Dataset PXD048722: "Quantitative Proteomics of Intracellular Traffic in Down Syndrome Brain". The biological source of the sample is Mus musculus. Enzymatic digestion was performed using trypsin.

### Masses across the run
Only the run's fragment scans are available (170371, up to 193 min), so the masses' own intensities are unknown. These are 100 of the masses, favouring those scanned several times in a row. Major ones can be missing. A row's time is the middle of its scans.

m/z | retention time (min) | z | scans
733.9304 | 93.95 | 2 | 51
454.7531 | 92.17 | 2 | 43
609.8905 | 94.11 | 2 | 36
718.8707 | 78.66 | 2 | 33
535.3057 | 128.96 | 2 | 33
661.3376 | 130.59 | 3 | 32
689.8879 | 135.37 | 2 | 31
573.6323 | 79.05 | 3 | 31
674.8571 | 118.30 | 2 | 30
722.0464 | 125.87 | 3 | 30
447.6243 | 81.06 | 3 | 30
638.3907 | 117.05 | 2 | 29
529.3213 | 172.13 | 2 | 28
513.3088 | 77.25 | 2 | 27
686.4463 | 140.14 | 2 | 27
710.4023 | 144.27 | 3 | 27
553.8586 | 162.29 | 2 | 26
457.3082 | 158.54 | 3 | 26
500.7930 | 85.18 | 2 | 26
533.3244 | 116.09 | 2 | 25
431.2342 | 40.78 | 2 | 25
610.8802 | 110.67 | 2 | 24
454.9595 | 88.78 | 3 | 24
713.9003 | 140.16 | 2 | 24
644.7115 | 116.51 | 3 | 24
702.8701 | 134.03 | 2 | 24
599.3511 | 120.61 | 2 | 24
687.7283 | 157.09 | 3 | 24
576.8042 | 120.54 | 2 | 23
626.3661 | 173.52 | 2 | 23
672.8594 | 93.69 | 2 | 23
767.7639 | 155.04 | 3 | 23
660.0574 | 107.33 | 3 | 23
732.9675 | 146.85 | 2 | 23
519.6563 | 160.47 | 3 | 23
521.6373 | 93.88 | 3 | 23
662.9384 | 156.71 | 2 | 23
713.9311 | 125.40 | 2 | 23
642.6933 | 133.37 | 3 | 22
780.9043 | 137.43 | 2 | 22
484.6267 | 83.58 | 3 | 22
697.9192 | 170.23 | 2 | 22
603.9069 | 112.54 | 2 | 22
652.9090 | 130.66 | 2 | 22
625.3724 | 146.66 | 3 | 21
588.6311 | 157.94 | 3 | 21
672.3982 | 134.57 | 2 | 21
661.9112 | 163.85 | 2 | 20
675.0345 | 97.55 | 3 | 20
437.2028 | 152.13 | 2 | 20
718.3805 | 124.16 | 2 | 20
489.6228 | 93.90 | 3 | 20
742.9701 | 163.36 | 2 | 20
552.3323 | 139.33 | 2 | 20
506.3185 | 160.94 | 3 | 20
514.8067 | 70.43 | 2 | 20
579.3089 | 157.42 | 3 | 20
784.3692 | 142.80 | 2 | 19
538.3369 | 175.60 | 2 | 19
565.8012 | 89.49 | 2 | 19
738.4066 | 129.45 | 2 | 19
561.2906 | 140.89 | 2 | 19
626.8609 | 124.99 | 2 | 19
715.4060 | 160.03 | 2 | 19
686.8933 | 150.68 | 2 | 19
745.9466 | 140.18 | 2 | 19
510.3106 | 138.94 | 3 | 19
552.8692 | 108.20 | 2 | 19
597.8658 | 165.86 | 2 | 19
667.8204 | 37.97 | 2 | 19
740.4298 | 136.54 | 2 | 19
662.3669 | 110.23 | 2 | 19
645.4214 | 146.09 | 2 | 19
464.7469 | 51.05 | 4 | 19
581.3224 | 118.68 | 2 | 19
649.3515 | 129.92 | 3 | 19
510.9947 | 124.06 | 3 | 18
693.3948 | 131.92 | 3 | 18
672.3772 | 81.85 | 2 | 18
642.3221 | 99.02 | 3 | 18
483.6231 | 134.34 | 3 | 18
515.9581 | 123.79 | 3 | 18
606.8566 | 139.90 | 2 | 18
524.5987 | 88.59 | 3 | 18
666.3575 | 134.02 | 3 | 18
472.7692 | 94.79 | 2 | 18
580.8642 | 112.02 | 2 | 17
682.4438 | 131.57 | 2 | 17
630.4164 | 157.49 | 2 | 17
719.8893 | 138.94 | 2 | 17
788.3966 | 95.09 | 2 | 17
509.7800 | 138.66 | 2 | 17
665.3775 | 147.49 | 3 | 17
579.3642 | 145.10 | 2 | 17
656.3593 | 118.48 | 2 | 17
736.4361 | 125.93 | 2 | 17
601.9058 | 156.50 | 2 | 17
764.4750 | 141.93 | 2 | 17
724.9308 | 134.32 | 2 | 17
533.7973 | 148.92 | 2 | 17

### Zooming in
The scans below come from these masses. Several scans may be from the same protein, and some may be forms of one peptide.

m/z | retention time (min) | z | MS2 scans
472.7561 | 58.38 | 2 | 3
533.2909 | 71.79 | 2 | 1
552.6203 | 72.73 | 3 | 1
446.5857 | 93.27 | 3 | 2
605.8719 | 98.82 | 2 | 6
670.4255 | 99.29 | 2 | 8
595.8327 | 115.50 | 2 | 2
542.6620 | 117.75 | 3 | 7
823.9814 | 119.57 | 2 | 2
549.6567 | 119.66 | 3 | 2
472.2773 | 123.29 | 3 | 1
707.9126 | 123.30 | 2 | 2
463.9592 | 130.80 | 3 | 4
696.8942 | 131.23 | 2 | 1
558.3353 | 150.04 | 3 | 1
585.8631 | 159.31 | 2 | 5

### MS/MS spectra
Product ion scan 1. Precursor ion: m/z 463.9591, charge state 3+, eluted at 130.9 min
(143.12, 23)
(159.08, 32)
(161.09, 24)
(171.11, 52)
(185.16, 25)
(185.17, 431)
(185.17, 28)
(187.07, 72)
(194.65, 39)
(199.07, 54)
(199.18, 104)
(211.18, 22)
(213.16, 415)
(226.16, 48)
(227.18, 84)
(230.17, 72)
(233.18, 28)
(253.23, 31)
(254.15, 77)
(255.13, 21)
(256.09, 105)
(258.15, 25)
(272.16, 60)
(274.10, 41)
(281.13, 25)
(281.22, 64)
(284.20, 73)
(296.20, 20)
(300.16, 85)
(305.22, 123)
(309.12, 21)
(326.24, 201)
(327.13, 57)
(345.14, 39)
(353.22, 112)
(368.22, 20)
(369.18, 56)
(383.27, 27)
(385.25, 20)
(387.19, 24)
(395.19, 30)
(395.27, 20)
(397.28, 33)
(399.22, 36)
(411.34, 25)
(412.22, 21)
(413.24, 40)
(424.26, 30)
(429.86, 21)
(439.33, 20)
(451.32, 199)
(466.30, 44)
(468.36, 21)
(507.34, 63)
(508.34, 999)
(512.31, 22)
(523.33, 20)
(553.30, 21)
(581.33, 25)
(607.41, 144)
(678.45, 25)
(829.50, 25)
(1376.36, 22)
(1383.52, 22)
Rank 1: LVLLGESAVGK(+304.21)
Estimated confidence: very high
Not ruled out: none
Identified fragments:
internal-LG-CO	143.12
internal-SA	159.08
internal-LG	171.11
a2+	185.17
internal-GE	187.07
internal-LL-CO	199.18
b2+	213.16
y1++	226.16
internal-LL	227.18
internal-GES-H2O	256.09
internal-SAV	258.15
internal-GES	274.10
internal-LLG	284.20
internal-LGE	300.16
whole tag	305.22
b3+	326.24
internal-GESA	345.14
internal-VLLG	383.27
internal-LGES	387.19
a4+	411.34
internal-LLGE	413.24
b4+	439.33
y1+	451.32
y2+	508.34
y3+	607.41
y4+	678.45

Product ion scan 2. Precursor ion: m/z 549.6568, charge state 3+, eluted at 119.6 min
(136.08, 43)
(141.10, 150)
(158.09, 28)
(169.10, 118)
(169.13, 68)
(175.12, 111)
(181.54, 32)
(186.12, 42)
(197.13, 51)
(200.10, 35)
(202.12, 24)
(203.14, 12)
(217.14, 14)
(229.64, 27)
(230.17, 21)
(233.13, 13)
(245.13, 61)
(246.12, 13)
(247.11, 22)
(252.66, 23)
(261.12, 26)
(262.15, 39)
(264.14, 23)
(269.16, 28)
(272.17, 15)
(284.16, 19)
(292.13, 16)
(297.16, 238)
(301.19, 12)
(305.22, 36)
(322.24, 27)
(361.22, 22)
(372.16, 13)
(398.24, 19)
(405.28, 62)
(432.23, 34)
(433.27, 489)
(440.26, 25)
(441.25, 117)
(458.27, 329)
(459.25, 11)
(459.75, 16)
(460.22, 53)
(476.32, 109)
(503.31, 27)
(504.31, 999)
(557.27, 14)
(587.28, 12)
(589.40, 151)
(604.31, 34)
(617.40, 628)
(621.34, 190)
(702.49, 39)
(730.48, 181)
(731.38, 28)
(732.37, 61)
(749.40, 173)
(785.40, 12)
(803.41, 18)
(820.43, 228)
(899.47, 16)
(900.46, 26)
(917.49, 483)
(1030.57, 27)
Rank 1: (+304.21)-QALLPAQYPVSR
Estimated confidence: very high
Not ruled out: none
Identified fragments:
imm. Y	136.08
internal-PA-CO	141.10
y1-NH3+	158.09
internal-PA	169.10
internal-PV-CO	169.13
y1+	175.12
internal-PV	197.13
internal-AQ	200.10
y4++	229.64
internal-YP-CO	233.13
y2-NH3+	245.13
internal-YP	261.12
y2+	262.15
internal-QY-CO	264.14
internal-PVS	284.16
internal-QY	292.13
internal-PAQ	297.16
whole tag	305.22
y3+	361.22
a1+	405.28
b1+	433.27
y4-H2O+	440.26
y4-NH3+	441.25
y4+	458.27
y8++	459.25
internal-PAQY	460.22
a2+	476.32
b2+	504.31
internal-PAQYP	557.27
a3+	589.40
y5-NH3+	604.31
b3+	617.40
y5+	621.34
a4+	702.49
b4+	730.48
y6-H2O+	731.38
y6-NH3+	732.37
y6+	749.40
y7-NH3+	803.41
y7+	820.43
y8-H2O+	899.47
y8-NH3+	900.46
y8+	917.49
y9+	1030.57

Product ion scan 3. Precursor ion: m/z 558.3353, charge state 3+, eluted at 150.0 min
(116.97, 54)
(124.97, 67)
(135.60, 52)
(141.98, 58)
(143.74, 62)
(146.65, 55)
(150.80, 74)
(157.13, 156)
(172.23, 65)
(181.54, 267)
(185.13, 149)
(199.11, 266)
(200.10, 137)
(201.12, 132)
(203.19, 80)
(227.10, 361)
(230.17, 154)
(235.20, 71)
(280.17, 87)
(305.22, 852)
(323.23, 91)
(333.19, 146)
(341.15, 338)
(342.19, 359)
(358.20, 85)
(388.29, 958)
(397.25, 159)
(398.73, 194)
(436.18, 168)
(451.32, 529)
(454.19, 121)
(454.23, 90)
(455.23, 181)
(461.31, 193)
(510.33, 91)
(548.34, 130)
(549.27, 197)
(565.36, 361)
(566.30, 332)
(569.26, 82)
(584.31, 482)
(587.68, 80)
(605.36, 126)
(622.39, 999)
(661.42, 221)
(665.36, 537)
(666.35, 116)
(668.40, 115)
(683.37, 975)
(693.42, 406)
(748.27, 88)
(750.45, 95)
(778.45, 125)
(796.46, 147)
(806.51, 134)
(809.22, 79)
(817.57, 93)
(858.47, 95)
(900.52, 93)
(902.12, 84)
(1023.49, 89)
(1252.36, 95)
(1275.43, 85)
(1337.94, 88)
Rank 1: QASPSIVIALAGNK(+304.21)
Estimated confidence: very high
Not ruled out: none
Identified fragments:
internal-IA-CO	157.13
internal-IA	185.13
b2+	200.10
internal-SI	201.12
whole tag	305.22
internal-PSIV	397.25
y1+	451.32
b5-NH3+	454.19
internal-PSIVI	510.33
y2-NH3+	548.34
y2+	565.36
b6-H2O+	566.30
b6+	584.31
y3-NH3+	605.36
y3+	622.39
b7-H2O+	665.36
b7-NH3+	666.35
b7+	683.37
y4+	693.42
b8-H2O+	778.45
b8+	796.46
y5+	806.51

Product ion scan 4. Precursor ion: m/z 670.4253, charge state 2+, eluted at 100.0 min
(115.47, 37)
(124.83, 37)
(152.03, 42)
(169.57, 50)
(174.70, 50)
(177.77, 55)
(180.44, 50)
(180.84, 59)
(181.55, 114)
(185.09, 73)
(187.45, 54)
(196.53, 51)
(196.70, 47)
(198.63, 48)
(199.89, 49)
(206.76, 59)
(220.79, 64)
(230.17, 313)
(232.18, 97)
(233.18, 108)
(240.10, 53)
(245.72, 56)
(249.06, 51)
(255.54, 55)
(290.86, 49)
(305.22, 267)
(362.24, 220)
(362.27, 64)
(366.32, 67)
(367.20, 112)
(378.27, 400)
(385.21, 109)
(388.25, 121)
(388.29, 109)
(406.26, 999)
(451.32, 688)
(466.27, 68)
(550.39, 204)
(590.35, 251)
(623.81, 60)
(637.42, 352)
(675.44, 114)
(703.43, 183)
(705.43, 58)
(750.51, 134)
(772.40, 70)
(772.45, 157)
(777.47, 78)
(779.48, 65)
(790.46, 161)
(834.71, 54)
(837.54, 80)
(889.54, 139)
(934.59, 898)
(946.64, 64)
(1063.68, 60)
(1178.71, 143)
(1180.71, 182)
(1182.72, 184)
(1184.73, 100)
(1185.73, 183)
Rank 1: (+304.21)-TPSLSVK(+304.21)
Estimated confidence: very high
Not ruled out: none
Identified fragments:
internal-PS	185.09
whole tag	305.22
a1+	378.27
internal-PSLS	385.21
b1+	406.26
y1+	451.32
y2+	550.39
b3+	590.35
y3+	637.42
a4+	675.44
b4+	703.43
y4+	750.51
b5-H2O+	772.45
b5+	790.46
y5+	837.54
b6+	889.54
y6+	934.59

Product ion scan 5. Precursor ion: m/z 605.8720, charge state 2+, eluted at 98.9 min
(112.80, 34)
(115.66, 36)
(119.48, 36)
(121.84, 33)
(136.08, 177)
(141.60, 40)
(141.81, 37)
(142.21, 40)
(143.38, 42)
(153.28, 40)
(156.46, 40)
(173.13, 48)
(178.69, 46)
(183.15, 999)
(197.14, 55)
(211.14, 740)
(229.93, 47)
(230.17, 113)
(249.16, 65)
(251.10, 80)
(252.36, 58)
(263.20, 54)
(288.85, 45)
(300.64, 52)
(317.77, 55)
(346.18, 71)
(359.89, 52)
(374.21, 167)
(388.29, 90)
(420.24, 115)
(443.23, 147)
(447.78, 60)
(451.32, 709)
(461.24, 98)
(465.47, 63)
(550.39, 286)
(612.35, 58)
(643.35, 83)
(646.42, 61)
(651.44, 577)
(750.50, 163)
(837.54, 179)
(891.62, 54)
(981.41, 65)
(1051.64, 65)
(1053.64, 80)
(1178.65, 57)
Rank 1: PLYSVTVK(+304.21)
Estimated confidence: very high
Not ruled out: none
Identified fragments:
imm. Y	136.08
a2+	183.15
b2+	211.14
internal-YS	251.10
b3+	374.21
b4-H2O+	443.23
y1+	451.32
b4+	461.24
y2+	550.39
b6-H2O+	643.35
y3+	651.44
y4+	750.50
y5+	837.54

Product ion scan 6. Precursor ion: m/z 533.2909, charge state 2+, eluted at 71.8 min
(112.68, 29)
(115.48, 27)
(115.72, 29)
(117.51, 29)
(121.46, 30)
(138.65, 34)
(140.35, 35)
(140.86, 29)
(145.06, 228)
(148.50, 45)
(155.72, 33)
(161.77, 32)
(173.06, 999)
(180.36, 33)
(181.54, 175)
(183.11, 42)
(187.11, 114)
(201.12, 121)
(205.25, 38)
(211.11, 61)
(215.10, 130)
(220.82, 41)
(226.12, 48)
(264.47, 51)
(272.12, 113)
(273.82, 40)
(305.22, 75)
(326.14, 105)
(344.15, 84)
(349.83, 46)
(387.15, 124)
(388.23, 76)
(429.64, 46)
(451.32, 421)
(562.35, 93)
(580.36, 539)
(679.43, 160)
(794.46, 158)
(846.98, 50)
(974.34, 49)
Rank 1: (+42.01)-SAEGVEK(+304.21)
Estimated confidence: high
Not ruled out: none
Identified fragments:
whole tag	305.22
b4+	387.15
y1+	451.32
y2-H2O+	562.35
y2+	580.36
y3+	679.43

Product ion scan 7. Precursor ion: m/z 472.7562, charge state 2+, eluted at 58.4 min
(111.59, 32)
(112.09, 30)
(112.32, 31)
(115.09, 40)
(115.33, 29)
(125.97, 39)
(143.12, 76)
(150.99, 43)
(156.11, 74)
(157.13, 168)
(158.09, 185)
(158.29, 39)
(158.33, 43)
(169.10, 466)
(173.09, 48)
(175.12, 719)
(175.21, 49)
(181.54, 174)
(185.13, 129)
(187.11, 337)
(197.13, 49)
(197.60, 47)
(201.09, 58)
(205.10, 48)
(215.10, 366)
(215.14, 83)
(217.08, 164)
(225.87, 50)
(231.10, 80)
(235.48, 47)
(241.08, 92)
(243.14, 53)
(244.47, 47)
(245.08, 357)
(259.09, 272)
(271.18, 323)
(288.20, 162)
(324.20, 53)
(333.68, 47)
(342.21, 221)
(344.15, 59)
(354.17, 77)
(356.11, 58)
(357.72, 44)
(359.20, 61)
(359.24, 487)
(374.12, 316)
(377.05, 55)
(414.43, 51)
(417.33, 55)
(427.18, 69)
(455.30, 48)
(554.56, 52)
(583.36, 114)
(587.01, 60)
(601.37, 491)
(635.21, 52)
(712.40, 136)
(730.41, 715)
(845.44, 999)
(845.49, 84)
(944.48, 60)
Rank 1: (+42.01)-ATEEAIIR
Estimated confidence: low
Not ruled out: none
Identified fragments:
imm. R-NH3	112.09
y1-NH3+	158.09
y1+	175.12
a2+	187.11
b2+	215.10
y2-NH3+	271.18
y2+	288.20
b3+	344.15
y4-NH3+	455.30
y5-H2O+	583.36
y5+	601.37
y6-H2O+	712.40
y6+	730.41

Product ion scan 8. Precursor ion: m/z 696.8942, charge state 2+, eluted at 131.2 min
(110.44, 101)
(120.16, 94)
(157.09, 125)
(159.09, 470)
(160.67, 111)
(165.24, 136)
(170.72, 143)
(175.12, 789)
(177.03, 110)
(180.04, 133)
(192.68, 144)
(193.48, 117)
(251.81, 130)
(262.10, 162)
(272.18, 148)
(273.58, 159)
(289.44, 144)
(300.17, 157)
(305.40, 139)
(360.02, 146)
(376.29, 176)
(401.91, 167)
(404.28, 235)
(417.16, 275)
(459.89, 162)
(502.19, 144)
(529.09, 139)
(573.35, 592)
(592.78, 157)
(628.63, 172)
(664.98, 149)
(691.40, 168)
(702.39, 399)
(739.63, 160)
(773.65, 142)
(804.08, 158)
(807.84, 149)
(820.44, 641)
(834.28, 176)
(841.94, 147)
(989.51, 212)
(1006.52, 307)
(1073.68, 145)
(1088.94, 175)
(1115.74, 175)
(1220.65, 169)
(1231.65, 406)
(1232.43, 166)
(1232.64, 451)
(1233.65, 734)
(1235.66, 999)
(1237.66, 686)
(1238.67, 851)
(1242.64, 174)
Rank 1: (+304.21)-VTGEEWLVR
Estimated confidence: very high
Not ruled out: none
Identified fragments:
imm. W	159.09
y1+	175.12
a1+	376.29
b1+	404.28
internal-TGEE	417.16
internal-GEEW	502.19
y4+	573.35
b4+	691.40
y5+	702.39
b5+	820.44
y8+	989.51
b6+	1006.52

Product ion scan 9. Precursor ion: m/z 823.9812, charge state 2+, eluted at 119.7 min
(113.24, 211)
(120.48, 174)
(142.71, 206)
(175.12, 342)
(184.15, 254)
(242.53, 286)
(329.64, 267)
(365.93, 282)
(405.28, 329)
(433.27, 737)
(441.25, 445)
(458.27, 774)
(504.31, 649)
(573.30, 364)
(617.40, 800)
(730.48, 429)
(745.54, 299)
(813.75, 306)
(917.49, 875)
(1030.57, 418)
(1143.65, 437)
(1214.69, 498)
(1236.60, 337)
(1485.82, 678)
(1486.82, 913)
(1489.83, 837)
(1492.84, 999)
The same neutral mass as scan 2, at another charge and at about the same time. Recurring here: that scan's b1+, b2+, b3+, b4+, y1+, y4+, y8+ and y9+.
Rank 1: (+304.21)-QALLPAQYPVSR
Estimated confidence: very high
Not ruled out: none
Identified fragments:
y1+	175.12
a1+	405.28
b1+	433.27
y4-NH3+	441.25
y4+	458.27
b2+	504.31
b3+	617.40
b4+	730.48
y8+	917.49
y9+	1030.57
y10+	1143.65
y11+	1214.69

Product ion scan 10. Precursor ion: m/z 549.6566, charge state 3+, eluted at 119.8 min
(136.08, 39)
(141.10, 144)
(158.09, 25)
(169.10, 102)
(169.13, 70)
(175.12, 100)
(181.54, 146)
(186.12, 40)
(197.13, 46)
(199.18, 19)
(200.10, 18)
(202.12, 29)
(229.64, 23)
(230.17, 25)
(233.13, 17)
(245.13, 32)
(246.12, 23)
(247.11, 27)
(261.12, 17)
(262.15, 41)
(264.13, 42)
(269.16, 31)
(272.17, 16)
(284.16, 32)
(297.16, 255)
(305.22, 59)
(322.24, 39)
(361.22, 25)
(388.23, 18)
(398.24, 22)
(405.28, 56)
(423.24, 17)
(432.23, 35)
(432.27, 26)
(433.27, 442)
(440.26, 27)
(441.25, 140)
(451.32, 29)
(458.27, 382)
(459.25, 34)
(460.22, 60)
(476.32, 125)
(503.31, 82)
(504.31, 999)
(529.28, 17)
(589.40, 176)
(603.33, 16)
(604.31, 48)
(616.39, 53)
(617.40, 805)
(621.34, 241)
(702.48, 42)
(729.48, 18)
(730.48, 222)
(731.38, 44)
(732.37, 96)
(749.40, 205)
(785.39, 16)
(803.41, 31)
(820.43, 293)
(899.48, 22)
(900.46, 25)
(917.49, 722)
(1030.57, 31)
Same neutral mass as scan 9, at another charge and at about the same time. Shared peaks include scan 9's b1+, b2+, b3+, b4+, y1+, y4+, y8+ and y9+.
Rank 1: (+304.21)-QALLPAQYPVSR
Estimated confidence: very high
Not ruled out: none
Identified fragments:
imm. Y	136.08
internal-PA-CO	141.10
y1-NH3+	158.09
internal-PA	169.10
internal-PV-CO	169.13
y1+	175.12
internal-PV	197.13
internal-AQ	200.10
y4++	229.64
internal-YP-CO	233.13
y2-NH3+	245.13
internal-YP	261.12
y2+	262.15
internal-PVS	284.16
internal-PAQ	297.16
whole tag	305.22
y3+	361.22
a1+	405.28
b1+	433.27
y4-H2O+	440.26
y4-NH3+	441.25
y4+	458.27
y8++	459.25
internal-PAQY	460.22
a2+	476.32
b2+	504.31
a3+	589.40
y5-H2O+	603.33
y5-NH3+	604.31
b3+	617.40
y5+	621.34
a4+	702.48
b4+	730.48
y6-H2O+	731.38
y6-NH3+	732.37
y6+	749.40
y7-NH3+	803.41
y7+	820.43
y8-H2O+	899.48
y8-NH3+	900.46
y8+	917.49
y9+	1030.57

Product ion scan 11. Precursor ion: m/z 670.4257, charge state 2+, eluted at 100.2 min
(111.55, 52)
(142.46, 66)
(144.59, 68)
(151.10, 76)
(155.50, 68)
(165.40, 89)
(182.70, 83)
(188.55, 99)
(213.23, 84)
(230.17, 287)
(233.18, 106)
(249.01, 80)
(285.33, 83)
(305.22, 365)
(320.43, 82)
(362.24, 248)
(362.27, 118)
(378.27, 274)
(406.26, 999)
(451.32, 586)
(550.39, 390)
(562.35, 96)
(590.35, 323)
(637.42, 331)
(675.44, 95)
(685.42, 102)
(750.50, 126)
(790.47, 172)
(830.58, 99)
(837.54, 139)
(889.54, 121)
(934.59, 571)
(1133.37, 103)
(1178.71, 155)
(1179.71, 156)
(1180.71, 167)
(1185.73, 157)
The same precursor as scan 4 and at about the same time. Recurring here: scan 4's b5+, b6+, y1+, y2+, y3+, y4+, y5+ and y6+.
Rank 1: (+304.21)-TPSLSVK(+304.21)
Estimated confidence: very high
Not ruled out: none
Identified fragments:
whole tag	305.22
a1+	378.27
b1+	406.26
y1+	451.32
y2+	550.39
a3+	562.35
b3+	590.35
y3+	637.42
b4-H2O+	685.42
y4+	750.50
b5+	790.47
y5+	837.54
b6+	889.54
y6+	934.59

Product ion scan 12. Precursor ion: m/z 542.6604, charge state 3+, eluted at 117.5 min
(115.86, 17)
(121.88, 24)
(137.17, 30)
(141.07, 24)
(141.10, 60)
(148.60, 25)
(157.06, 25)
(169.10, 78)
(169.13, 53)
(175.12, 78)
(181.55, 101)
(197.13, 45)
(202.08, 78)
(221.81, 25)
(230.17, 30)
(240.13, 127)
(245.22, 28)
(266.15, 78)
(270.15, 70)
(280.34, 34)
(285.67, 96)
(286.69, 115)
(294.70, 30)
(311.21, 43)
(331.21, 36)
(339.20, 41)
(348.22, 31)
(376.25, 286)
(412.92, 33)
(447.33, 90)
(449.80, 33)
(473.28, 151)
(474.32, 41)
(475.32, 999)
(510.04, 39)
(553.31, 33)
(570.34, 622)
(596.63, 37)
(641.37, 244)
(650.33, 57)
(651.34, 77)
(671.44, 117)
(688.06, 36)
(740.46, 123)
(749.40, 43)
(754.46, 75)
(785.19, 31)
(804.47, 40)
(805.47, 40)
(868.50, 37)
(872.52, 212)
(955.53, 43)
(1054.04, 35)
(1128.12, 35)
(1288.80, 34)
Rank 1: (+304.21)-AVPVSNIAPAAVGR
Estimated confidence: very high
Not ruled out: none
Identified fragments:
internal-AP-CO	141.10
internal-AP	169.10
internal-VP-CO	169.13
y1+	175.12
internal-VP	197.13
internal-SN	202.08
internal-APA	240.13
y6++	285.67
y3+	331.21
internal-PAAV	339.20
b1+	376.25
a2+	447.33
y5+	473.28
b2+	475.32
y6-NH3+	553.31
y6+	570.34
y7+	641.37
b4+	671.44
b5-H2O+	740.46
y8+	754.46
y9+	868.50
b6+	872.52
y10+	955.53

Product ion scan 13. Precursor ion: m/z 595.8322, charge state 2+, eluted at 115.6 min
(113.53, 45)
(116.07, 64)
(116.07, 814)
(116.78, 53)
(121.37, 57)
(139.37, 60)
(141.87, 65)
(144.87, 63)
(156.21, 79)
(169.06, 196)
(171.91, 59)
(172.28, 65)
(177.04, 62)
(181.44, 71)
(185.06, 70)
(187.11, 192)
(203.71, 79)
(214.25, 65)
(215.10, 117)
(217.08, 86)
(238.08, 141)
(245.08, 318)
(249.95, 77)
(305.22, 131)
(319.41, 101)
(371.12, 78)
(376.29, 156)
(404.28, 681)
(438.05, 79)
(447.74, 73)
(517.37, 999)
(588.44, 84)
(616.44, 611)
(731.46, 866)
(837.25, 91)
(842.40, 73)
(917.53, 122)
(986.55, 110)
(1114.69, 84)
Rank 1: (+304.21)-VLVDEGSAP
Estimated confidence: very high
Not ruled out: none
Identified fragments:
y1+	116.07
y2+	187.11
internal-VD	215.10
internal-DE-CO	217.08
internal-DE	245.08
whole tag	305.22
a1+	376.29
b1+	404.28
b2+	517.37
a3+	588.44
b3+	616.44
b4+	731.46
b6+	917.53
b7-H2O+	986.55

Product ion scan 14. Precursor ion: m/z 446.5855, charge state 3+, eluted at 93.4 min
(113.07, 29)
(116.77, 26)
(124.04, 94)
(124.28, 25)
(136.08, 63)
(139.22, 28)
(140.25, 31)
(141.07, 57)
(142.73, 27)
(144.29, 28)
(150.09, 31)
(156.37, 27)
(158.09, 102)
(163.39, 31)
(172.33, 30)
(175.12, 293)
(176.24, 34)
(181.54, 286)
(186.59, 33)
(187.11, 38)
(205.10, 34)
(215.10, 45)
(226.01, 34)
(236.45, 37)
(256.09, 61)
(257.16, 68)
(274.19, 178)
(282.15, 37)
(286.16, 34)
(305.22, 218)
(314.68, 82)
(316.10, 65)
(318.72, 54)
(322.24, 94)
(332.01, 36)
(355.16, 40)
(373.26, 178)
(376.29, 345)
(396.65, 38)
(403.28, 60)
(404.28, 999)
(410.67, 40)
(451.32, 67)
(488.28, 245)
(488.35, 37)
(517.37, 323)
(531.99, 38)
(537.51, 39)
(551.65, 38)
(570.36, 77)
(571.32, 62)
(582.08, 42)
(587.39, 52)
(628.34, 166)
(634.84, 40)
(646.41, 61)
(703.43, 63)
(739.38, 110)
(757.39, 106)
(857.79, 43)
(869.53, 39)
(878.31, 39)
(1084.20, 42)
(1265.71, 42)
Rank 1: (+304.21)-VLEGM(+15.99)DVVR
Estimated confidence: very high
Not ruled out: none
Identified fragments:
y1-NH3+	158.09
y1+	175.12
internal-DV-CO	187.11
internal-DV	215.10
y2-NH3+	257.16
y2+	274.19
whole tag	305.22
y3+	373.26
a1+	376.29
b1+	404.28
y4+	488.28
b2+	517.37
y5-CH4SO+	571.32
y6-CH4SO+	628.34
b3+	646.41
b4+	703.43
y7-CH4SO+	757.39

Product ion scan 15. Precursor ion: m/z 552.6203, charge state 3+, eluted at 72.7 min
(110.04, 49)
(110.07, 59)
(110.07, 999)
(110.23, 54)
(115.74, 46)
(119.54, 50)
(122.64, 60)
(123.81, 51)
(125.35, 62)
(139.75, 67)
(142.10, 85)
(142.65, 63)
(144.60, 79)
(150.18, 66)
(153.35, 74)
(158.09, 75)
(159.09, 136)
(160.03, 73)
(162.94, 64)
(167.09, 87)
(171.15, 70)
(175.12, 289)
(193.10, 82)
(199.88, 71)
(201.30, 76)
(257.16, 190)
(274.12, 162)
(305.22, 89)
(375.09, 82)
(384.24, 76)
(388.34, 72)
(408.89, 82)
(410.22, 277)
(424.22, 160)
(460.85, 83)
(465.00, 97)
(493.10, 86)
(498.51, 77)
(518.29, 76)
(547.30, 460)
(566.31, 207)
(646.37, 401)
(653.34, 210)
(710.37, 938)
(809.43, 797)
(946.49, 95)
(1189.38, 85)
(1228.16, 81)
Rank 1: (+304.21)-SSSSGHYVSWVR
Estimated confidence: very high
Not ruled out: none
Identified fragments:
imm. H	110.07
y1-NH3+	158.09
imm. W	159.09
y1+	175.12
y2-NH3+	257.16
internal-SW	274.12
whole tag	305.22
b6++	424.22
y4+	547.30
b3+	566.31
y5+	646.37
b4+	653.34
b5+	710.37
y6+	809.43
y7+	946.49

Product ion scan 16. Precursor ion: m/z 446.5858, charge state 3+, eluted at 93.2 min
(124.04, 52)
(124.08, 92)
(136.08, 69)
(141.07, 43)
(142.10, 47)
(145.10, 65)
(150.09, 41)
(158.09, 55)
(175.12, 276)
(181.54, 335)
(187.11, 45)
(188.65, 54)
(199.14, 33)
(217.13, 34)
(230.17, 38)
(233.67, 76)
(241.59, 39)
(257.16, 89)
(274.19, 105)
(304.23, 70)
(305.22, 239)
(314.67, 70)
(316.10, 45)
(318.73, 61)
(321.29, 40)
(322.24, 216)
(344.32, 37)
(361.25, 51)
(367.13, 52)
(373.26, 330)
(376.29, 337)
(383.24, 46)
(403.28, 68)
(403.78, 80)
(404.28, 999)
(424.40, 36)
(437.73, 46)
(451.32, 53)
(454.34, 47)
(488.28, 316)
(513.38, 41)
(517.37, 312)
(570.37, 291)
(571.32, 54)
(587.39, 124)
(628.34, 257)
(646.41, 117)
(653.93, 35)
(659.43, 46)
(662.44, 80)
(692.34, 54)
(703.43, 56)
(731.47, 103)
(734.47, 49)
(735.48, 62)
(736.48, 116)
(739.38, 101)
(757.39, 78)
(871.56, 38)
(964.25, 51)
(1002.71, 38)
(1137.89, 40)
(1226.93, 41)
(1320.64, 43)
The same precursor as scan 14 and at about the same time. The peaks in common include scan 14's b1+, b2+, b3+, b4+, y1+, y2+, y3+ and y4+.
Rank 1: (+304.21)-VLEGM(+15.99)DVVR
Estimated confidence: very high
Not ruled out: none
Identified fragments:
y1-NH3+	158.09
y1+	175.12
internal-VV	199.14
y2-NH3+	257.16
y2+	274.19
whole tag	305.22
y3+	373.26
a1+	376.29
b1+	404.28
y4+	488.28
b2+	517.37
y5-CH4SO+	571.32
y6-CH4SO+	628.34
b3+	646.41
y6+	692.34
b4+	703.43
y7-CH4SO+	757.39

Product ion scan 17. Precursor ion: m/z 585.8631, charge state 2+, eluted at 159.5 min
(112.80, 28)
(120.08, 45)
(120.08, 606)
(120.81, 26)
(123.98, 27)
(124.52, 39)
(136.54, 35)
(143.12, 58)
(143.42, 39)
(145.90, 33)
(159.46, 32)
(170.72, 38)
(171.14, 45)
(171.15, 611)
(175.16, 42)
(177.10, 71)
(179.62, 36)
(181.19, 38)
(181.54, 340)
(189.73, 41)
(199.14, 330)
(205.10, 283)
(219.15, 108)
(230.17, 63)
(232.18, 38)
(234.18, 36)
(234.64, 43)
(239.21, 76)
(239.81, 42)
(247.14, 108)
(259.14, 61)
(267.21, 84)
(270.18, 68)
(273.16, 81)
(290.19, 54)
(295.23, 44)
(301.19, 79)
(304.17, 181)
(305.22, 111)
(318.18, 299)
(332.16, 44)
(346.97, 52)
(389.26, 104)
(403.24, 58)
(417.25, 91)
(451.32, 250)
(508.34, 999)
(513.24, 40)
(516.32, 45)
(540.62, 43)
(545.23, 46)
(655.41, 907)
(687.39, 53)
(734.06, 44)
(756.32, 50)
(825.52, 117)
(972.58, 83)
Rank 1: VVFGLFGK(+304.21)
Estimated confidence: very high
Not ruled out: none
Identified fragments:
imm. F	120.08
a2+	171.15
internal-FG-CO	177.10
b2+	199.14
internal-FG	205.10
internal-VF-CO	219.15
internal-VF	247.14
internal-VFG	304.17
whole tag	305.22
internal-FGL	318.18
b4+	403.24
internal-VFGL	417.25
y1+	451.32
y2+	508.34
b5+	516.32
y3+	655.41
y5+	825.52
y6+	972.58

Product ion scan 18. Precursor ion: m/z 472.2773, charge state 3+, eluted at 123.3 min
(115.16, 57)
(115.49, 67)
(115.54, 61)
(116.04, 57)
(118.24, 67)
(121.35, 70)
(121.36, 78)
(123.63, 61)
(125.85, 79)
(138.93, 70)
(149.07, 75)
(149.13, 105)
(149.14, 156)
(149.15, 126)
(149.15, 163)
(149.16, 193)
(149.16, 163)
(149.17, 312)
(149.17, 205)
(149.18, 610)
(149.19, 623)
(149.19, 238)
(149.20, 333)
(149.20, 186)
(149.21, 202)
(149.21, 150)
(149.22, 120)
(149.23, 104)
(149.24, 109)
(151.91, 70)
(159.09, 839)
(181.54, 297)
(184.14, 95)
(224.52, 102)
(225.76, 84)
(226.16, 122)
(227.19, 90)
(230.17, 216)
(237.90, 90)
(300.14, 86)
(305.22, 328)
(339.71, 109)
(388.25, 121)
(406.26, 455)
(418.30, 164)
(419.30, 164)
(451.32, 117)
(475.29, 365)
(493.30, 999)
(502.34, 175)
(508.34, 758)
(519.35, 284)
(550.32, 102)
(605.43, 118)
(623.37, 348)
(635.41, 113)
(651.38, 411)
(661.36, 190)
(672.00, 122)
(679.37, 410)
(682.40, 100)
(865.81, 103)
Rank 1: (+304.21)-TSWLDGK(+304.21)
Estimated confidence: high
Not ruled out: none
Identified fragments:
imm. W	159.09
y1++	226.16
whole tag	305.22
b1+	406.26
y1+	451.32
b2-H2O+	475.29
b2+	493.30
y2+	508.34
y3+	623.37
a3+	651.38
b3-H2O+	661.36
b3+	679.37

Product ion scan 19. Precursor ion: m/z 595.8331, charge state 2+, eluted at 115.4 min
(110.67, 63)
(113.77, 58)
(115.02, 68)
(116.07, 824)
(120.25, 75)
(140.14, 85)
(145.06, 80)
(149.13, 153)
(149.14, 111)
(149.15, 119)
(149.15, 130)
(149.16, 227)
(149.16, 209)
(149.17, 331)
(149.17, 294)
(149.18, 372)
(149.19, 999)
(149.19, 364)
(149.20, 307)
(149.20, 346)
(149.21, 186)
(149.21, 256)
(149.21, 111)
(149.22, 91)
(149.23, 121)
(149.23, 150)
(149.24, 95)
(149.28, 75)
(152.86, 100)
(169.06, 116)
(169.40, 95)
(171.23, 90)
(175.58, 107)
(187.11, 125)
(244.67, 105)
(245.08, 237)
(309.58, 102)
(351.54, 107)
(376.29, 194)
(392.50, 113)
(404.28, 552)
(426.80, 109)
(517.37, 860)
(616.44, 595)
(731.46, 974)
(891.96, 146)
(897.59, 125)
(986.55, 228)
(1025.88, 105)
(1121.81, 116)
Same precursor as scan 13 and at about the same time. The peaks in common include that scan's b1+, b2+, b3+, b4+, y1+ and y2+.
Rank 1: (+304.21)-VLVDEGSAP
Estimated confidence: very high
Not ruled out: none
Identified fragments:
y1+	116.07
y2+	187.11
a1+	376.29
b1+	404.28
b2+	517.37
b3+	616.44
b4+	731.46
b7-H2O+	986.55

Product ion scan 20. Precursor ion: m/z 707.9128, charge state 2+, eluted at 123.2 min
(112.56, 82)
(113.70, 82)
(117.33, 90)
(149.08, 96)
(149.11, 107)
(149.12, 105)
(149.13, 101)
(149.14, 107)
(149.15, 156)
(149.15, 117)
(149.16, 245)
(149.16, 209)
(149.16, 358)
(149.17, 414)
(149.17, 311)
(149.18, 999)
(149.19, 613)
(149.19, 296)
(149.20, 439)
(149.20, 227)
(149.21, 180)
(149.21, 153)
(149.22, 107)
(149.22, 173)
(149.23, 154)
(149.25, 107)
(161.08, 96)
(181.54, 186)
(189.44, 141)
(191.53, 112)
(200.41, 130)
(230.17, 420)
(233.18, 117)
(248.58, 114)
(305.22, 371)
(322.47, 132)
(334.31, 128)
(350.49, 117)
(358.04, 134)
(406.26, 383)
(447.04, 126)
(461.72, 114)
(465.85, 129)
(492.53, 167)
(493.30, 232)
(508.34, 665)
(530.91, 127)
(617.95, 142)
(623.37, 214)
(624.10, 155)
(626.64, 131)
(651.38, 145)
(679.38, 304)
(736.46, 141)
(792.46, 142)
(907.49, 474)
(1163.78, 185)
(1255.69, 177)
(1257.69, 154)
The same neutral mass as scan 18, at another charge and at about the same time. Shared peaks include scan 18's b1+, b2+, b3+, y2+ and y3+.
Rank 1: (+304.21)-TSWLDGK(+304.21)
Estimated confidence: very high
Not ruled out: none
Identified fragments:
whole tag	305.22
b1+	406.26
b2+	493.30
y2+	508.34
y3+	623.37
a3+	651.38
b3+	679.38
y4+	736.46
b4+	792.46
b5+	907.49

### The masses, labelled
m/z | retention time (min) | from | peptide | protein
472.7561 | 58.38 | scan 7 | (+42.01)-ATEEAIIR (only a guess) | Mvp, if the peptide is right
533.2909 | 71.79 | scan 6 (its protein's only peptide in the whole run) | (+42.01)-SAEGVEK(+304.21) | Setmar (rests on one peptide)
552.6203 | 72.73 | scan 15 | (+304.21)-SSSSGHYVSWVR | Usp14
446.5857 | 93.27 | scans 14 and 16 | (+304.21)-VLEGM(+15.99)DVVR | Ppib
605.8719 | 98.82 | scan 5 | PLYSVTVK(+304.21) | Usp14
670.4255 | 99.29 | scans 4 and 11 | (+304.21)-TPSLSVK(+304.21) | Gprin3
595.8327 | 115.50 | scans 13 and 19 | (+304.21)-VLVDEGSAP | Lsp1
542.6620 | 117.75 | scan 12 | (+304.21)-AVPVSNIAPAAVGR | Pdxdc1
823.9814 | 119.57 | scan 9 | (+304.21)-QALLPAQYPVSR | Gprin3
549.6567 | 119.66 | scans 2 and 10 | (+304.21)-QALLPAQYPVSR | Gprin3
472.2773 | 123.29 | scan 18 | (+304.21)-TSWLDGK(+304.21) | Ppib
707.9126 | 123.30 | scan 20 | (+304.21)-TSWLDGK(+304.21) | Ppib
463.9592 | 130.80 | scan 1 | LVLLGESAVGK(+304.21) | Rab5b (or a close relative)
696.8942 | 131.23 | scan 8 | (+304.21)-VTGEEWLVR | Mvp
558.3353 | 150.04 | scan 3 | QASPSIVIALAGNK(+304.21) | Rab5b
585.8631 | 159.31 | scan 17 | VVFGLFGK(+304.21) | Ppib

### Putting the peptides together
- Scans 1 and 3: 2 peptides of Ras-related protein Rab-5B (Rab5b, P61021). These scans cover residues 23-33 and 121-134 of its 215 residues. 1 of the peptides could also come from a close relative.
- Scans 2, 4, 9, 10 and 11: 2 peptides of G protein-regulated inducer of neurite outgrowth 3 (Gprin3, Q8BWS5). These scans cover residues 274-285 and 612-618 of its 763 residues.
- Scans 5 and 15: 2 peptides of Ubiquitin carboxyl-terminal hydrolase 14 (Usp14, Q9JMA1). These scans cover residues 2-9 and 429-440 of its 493 residues.
- Scans 14, 16, 17, 18 and 20: 3 peptides of Peptidyl-prolyl cis-trans isomerase B (Ppib, P24369). These scans cover residues 60-67, 159-165 and 172-180 of its 216 residues.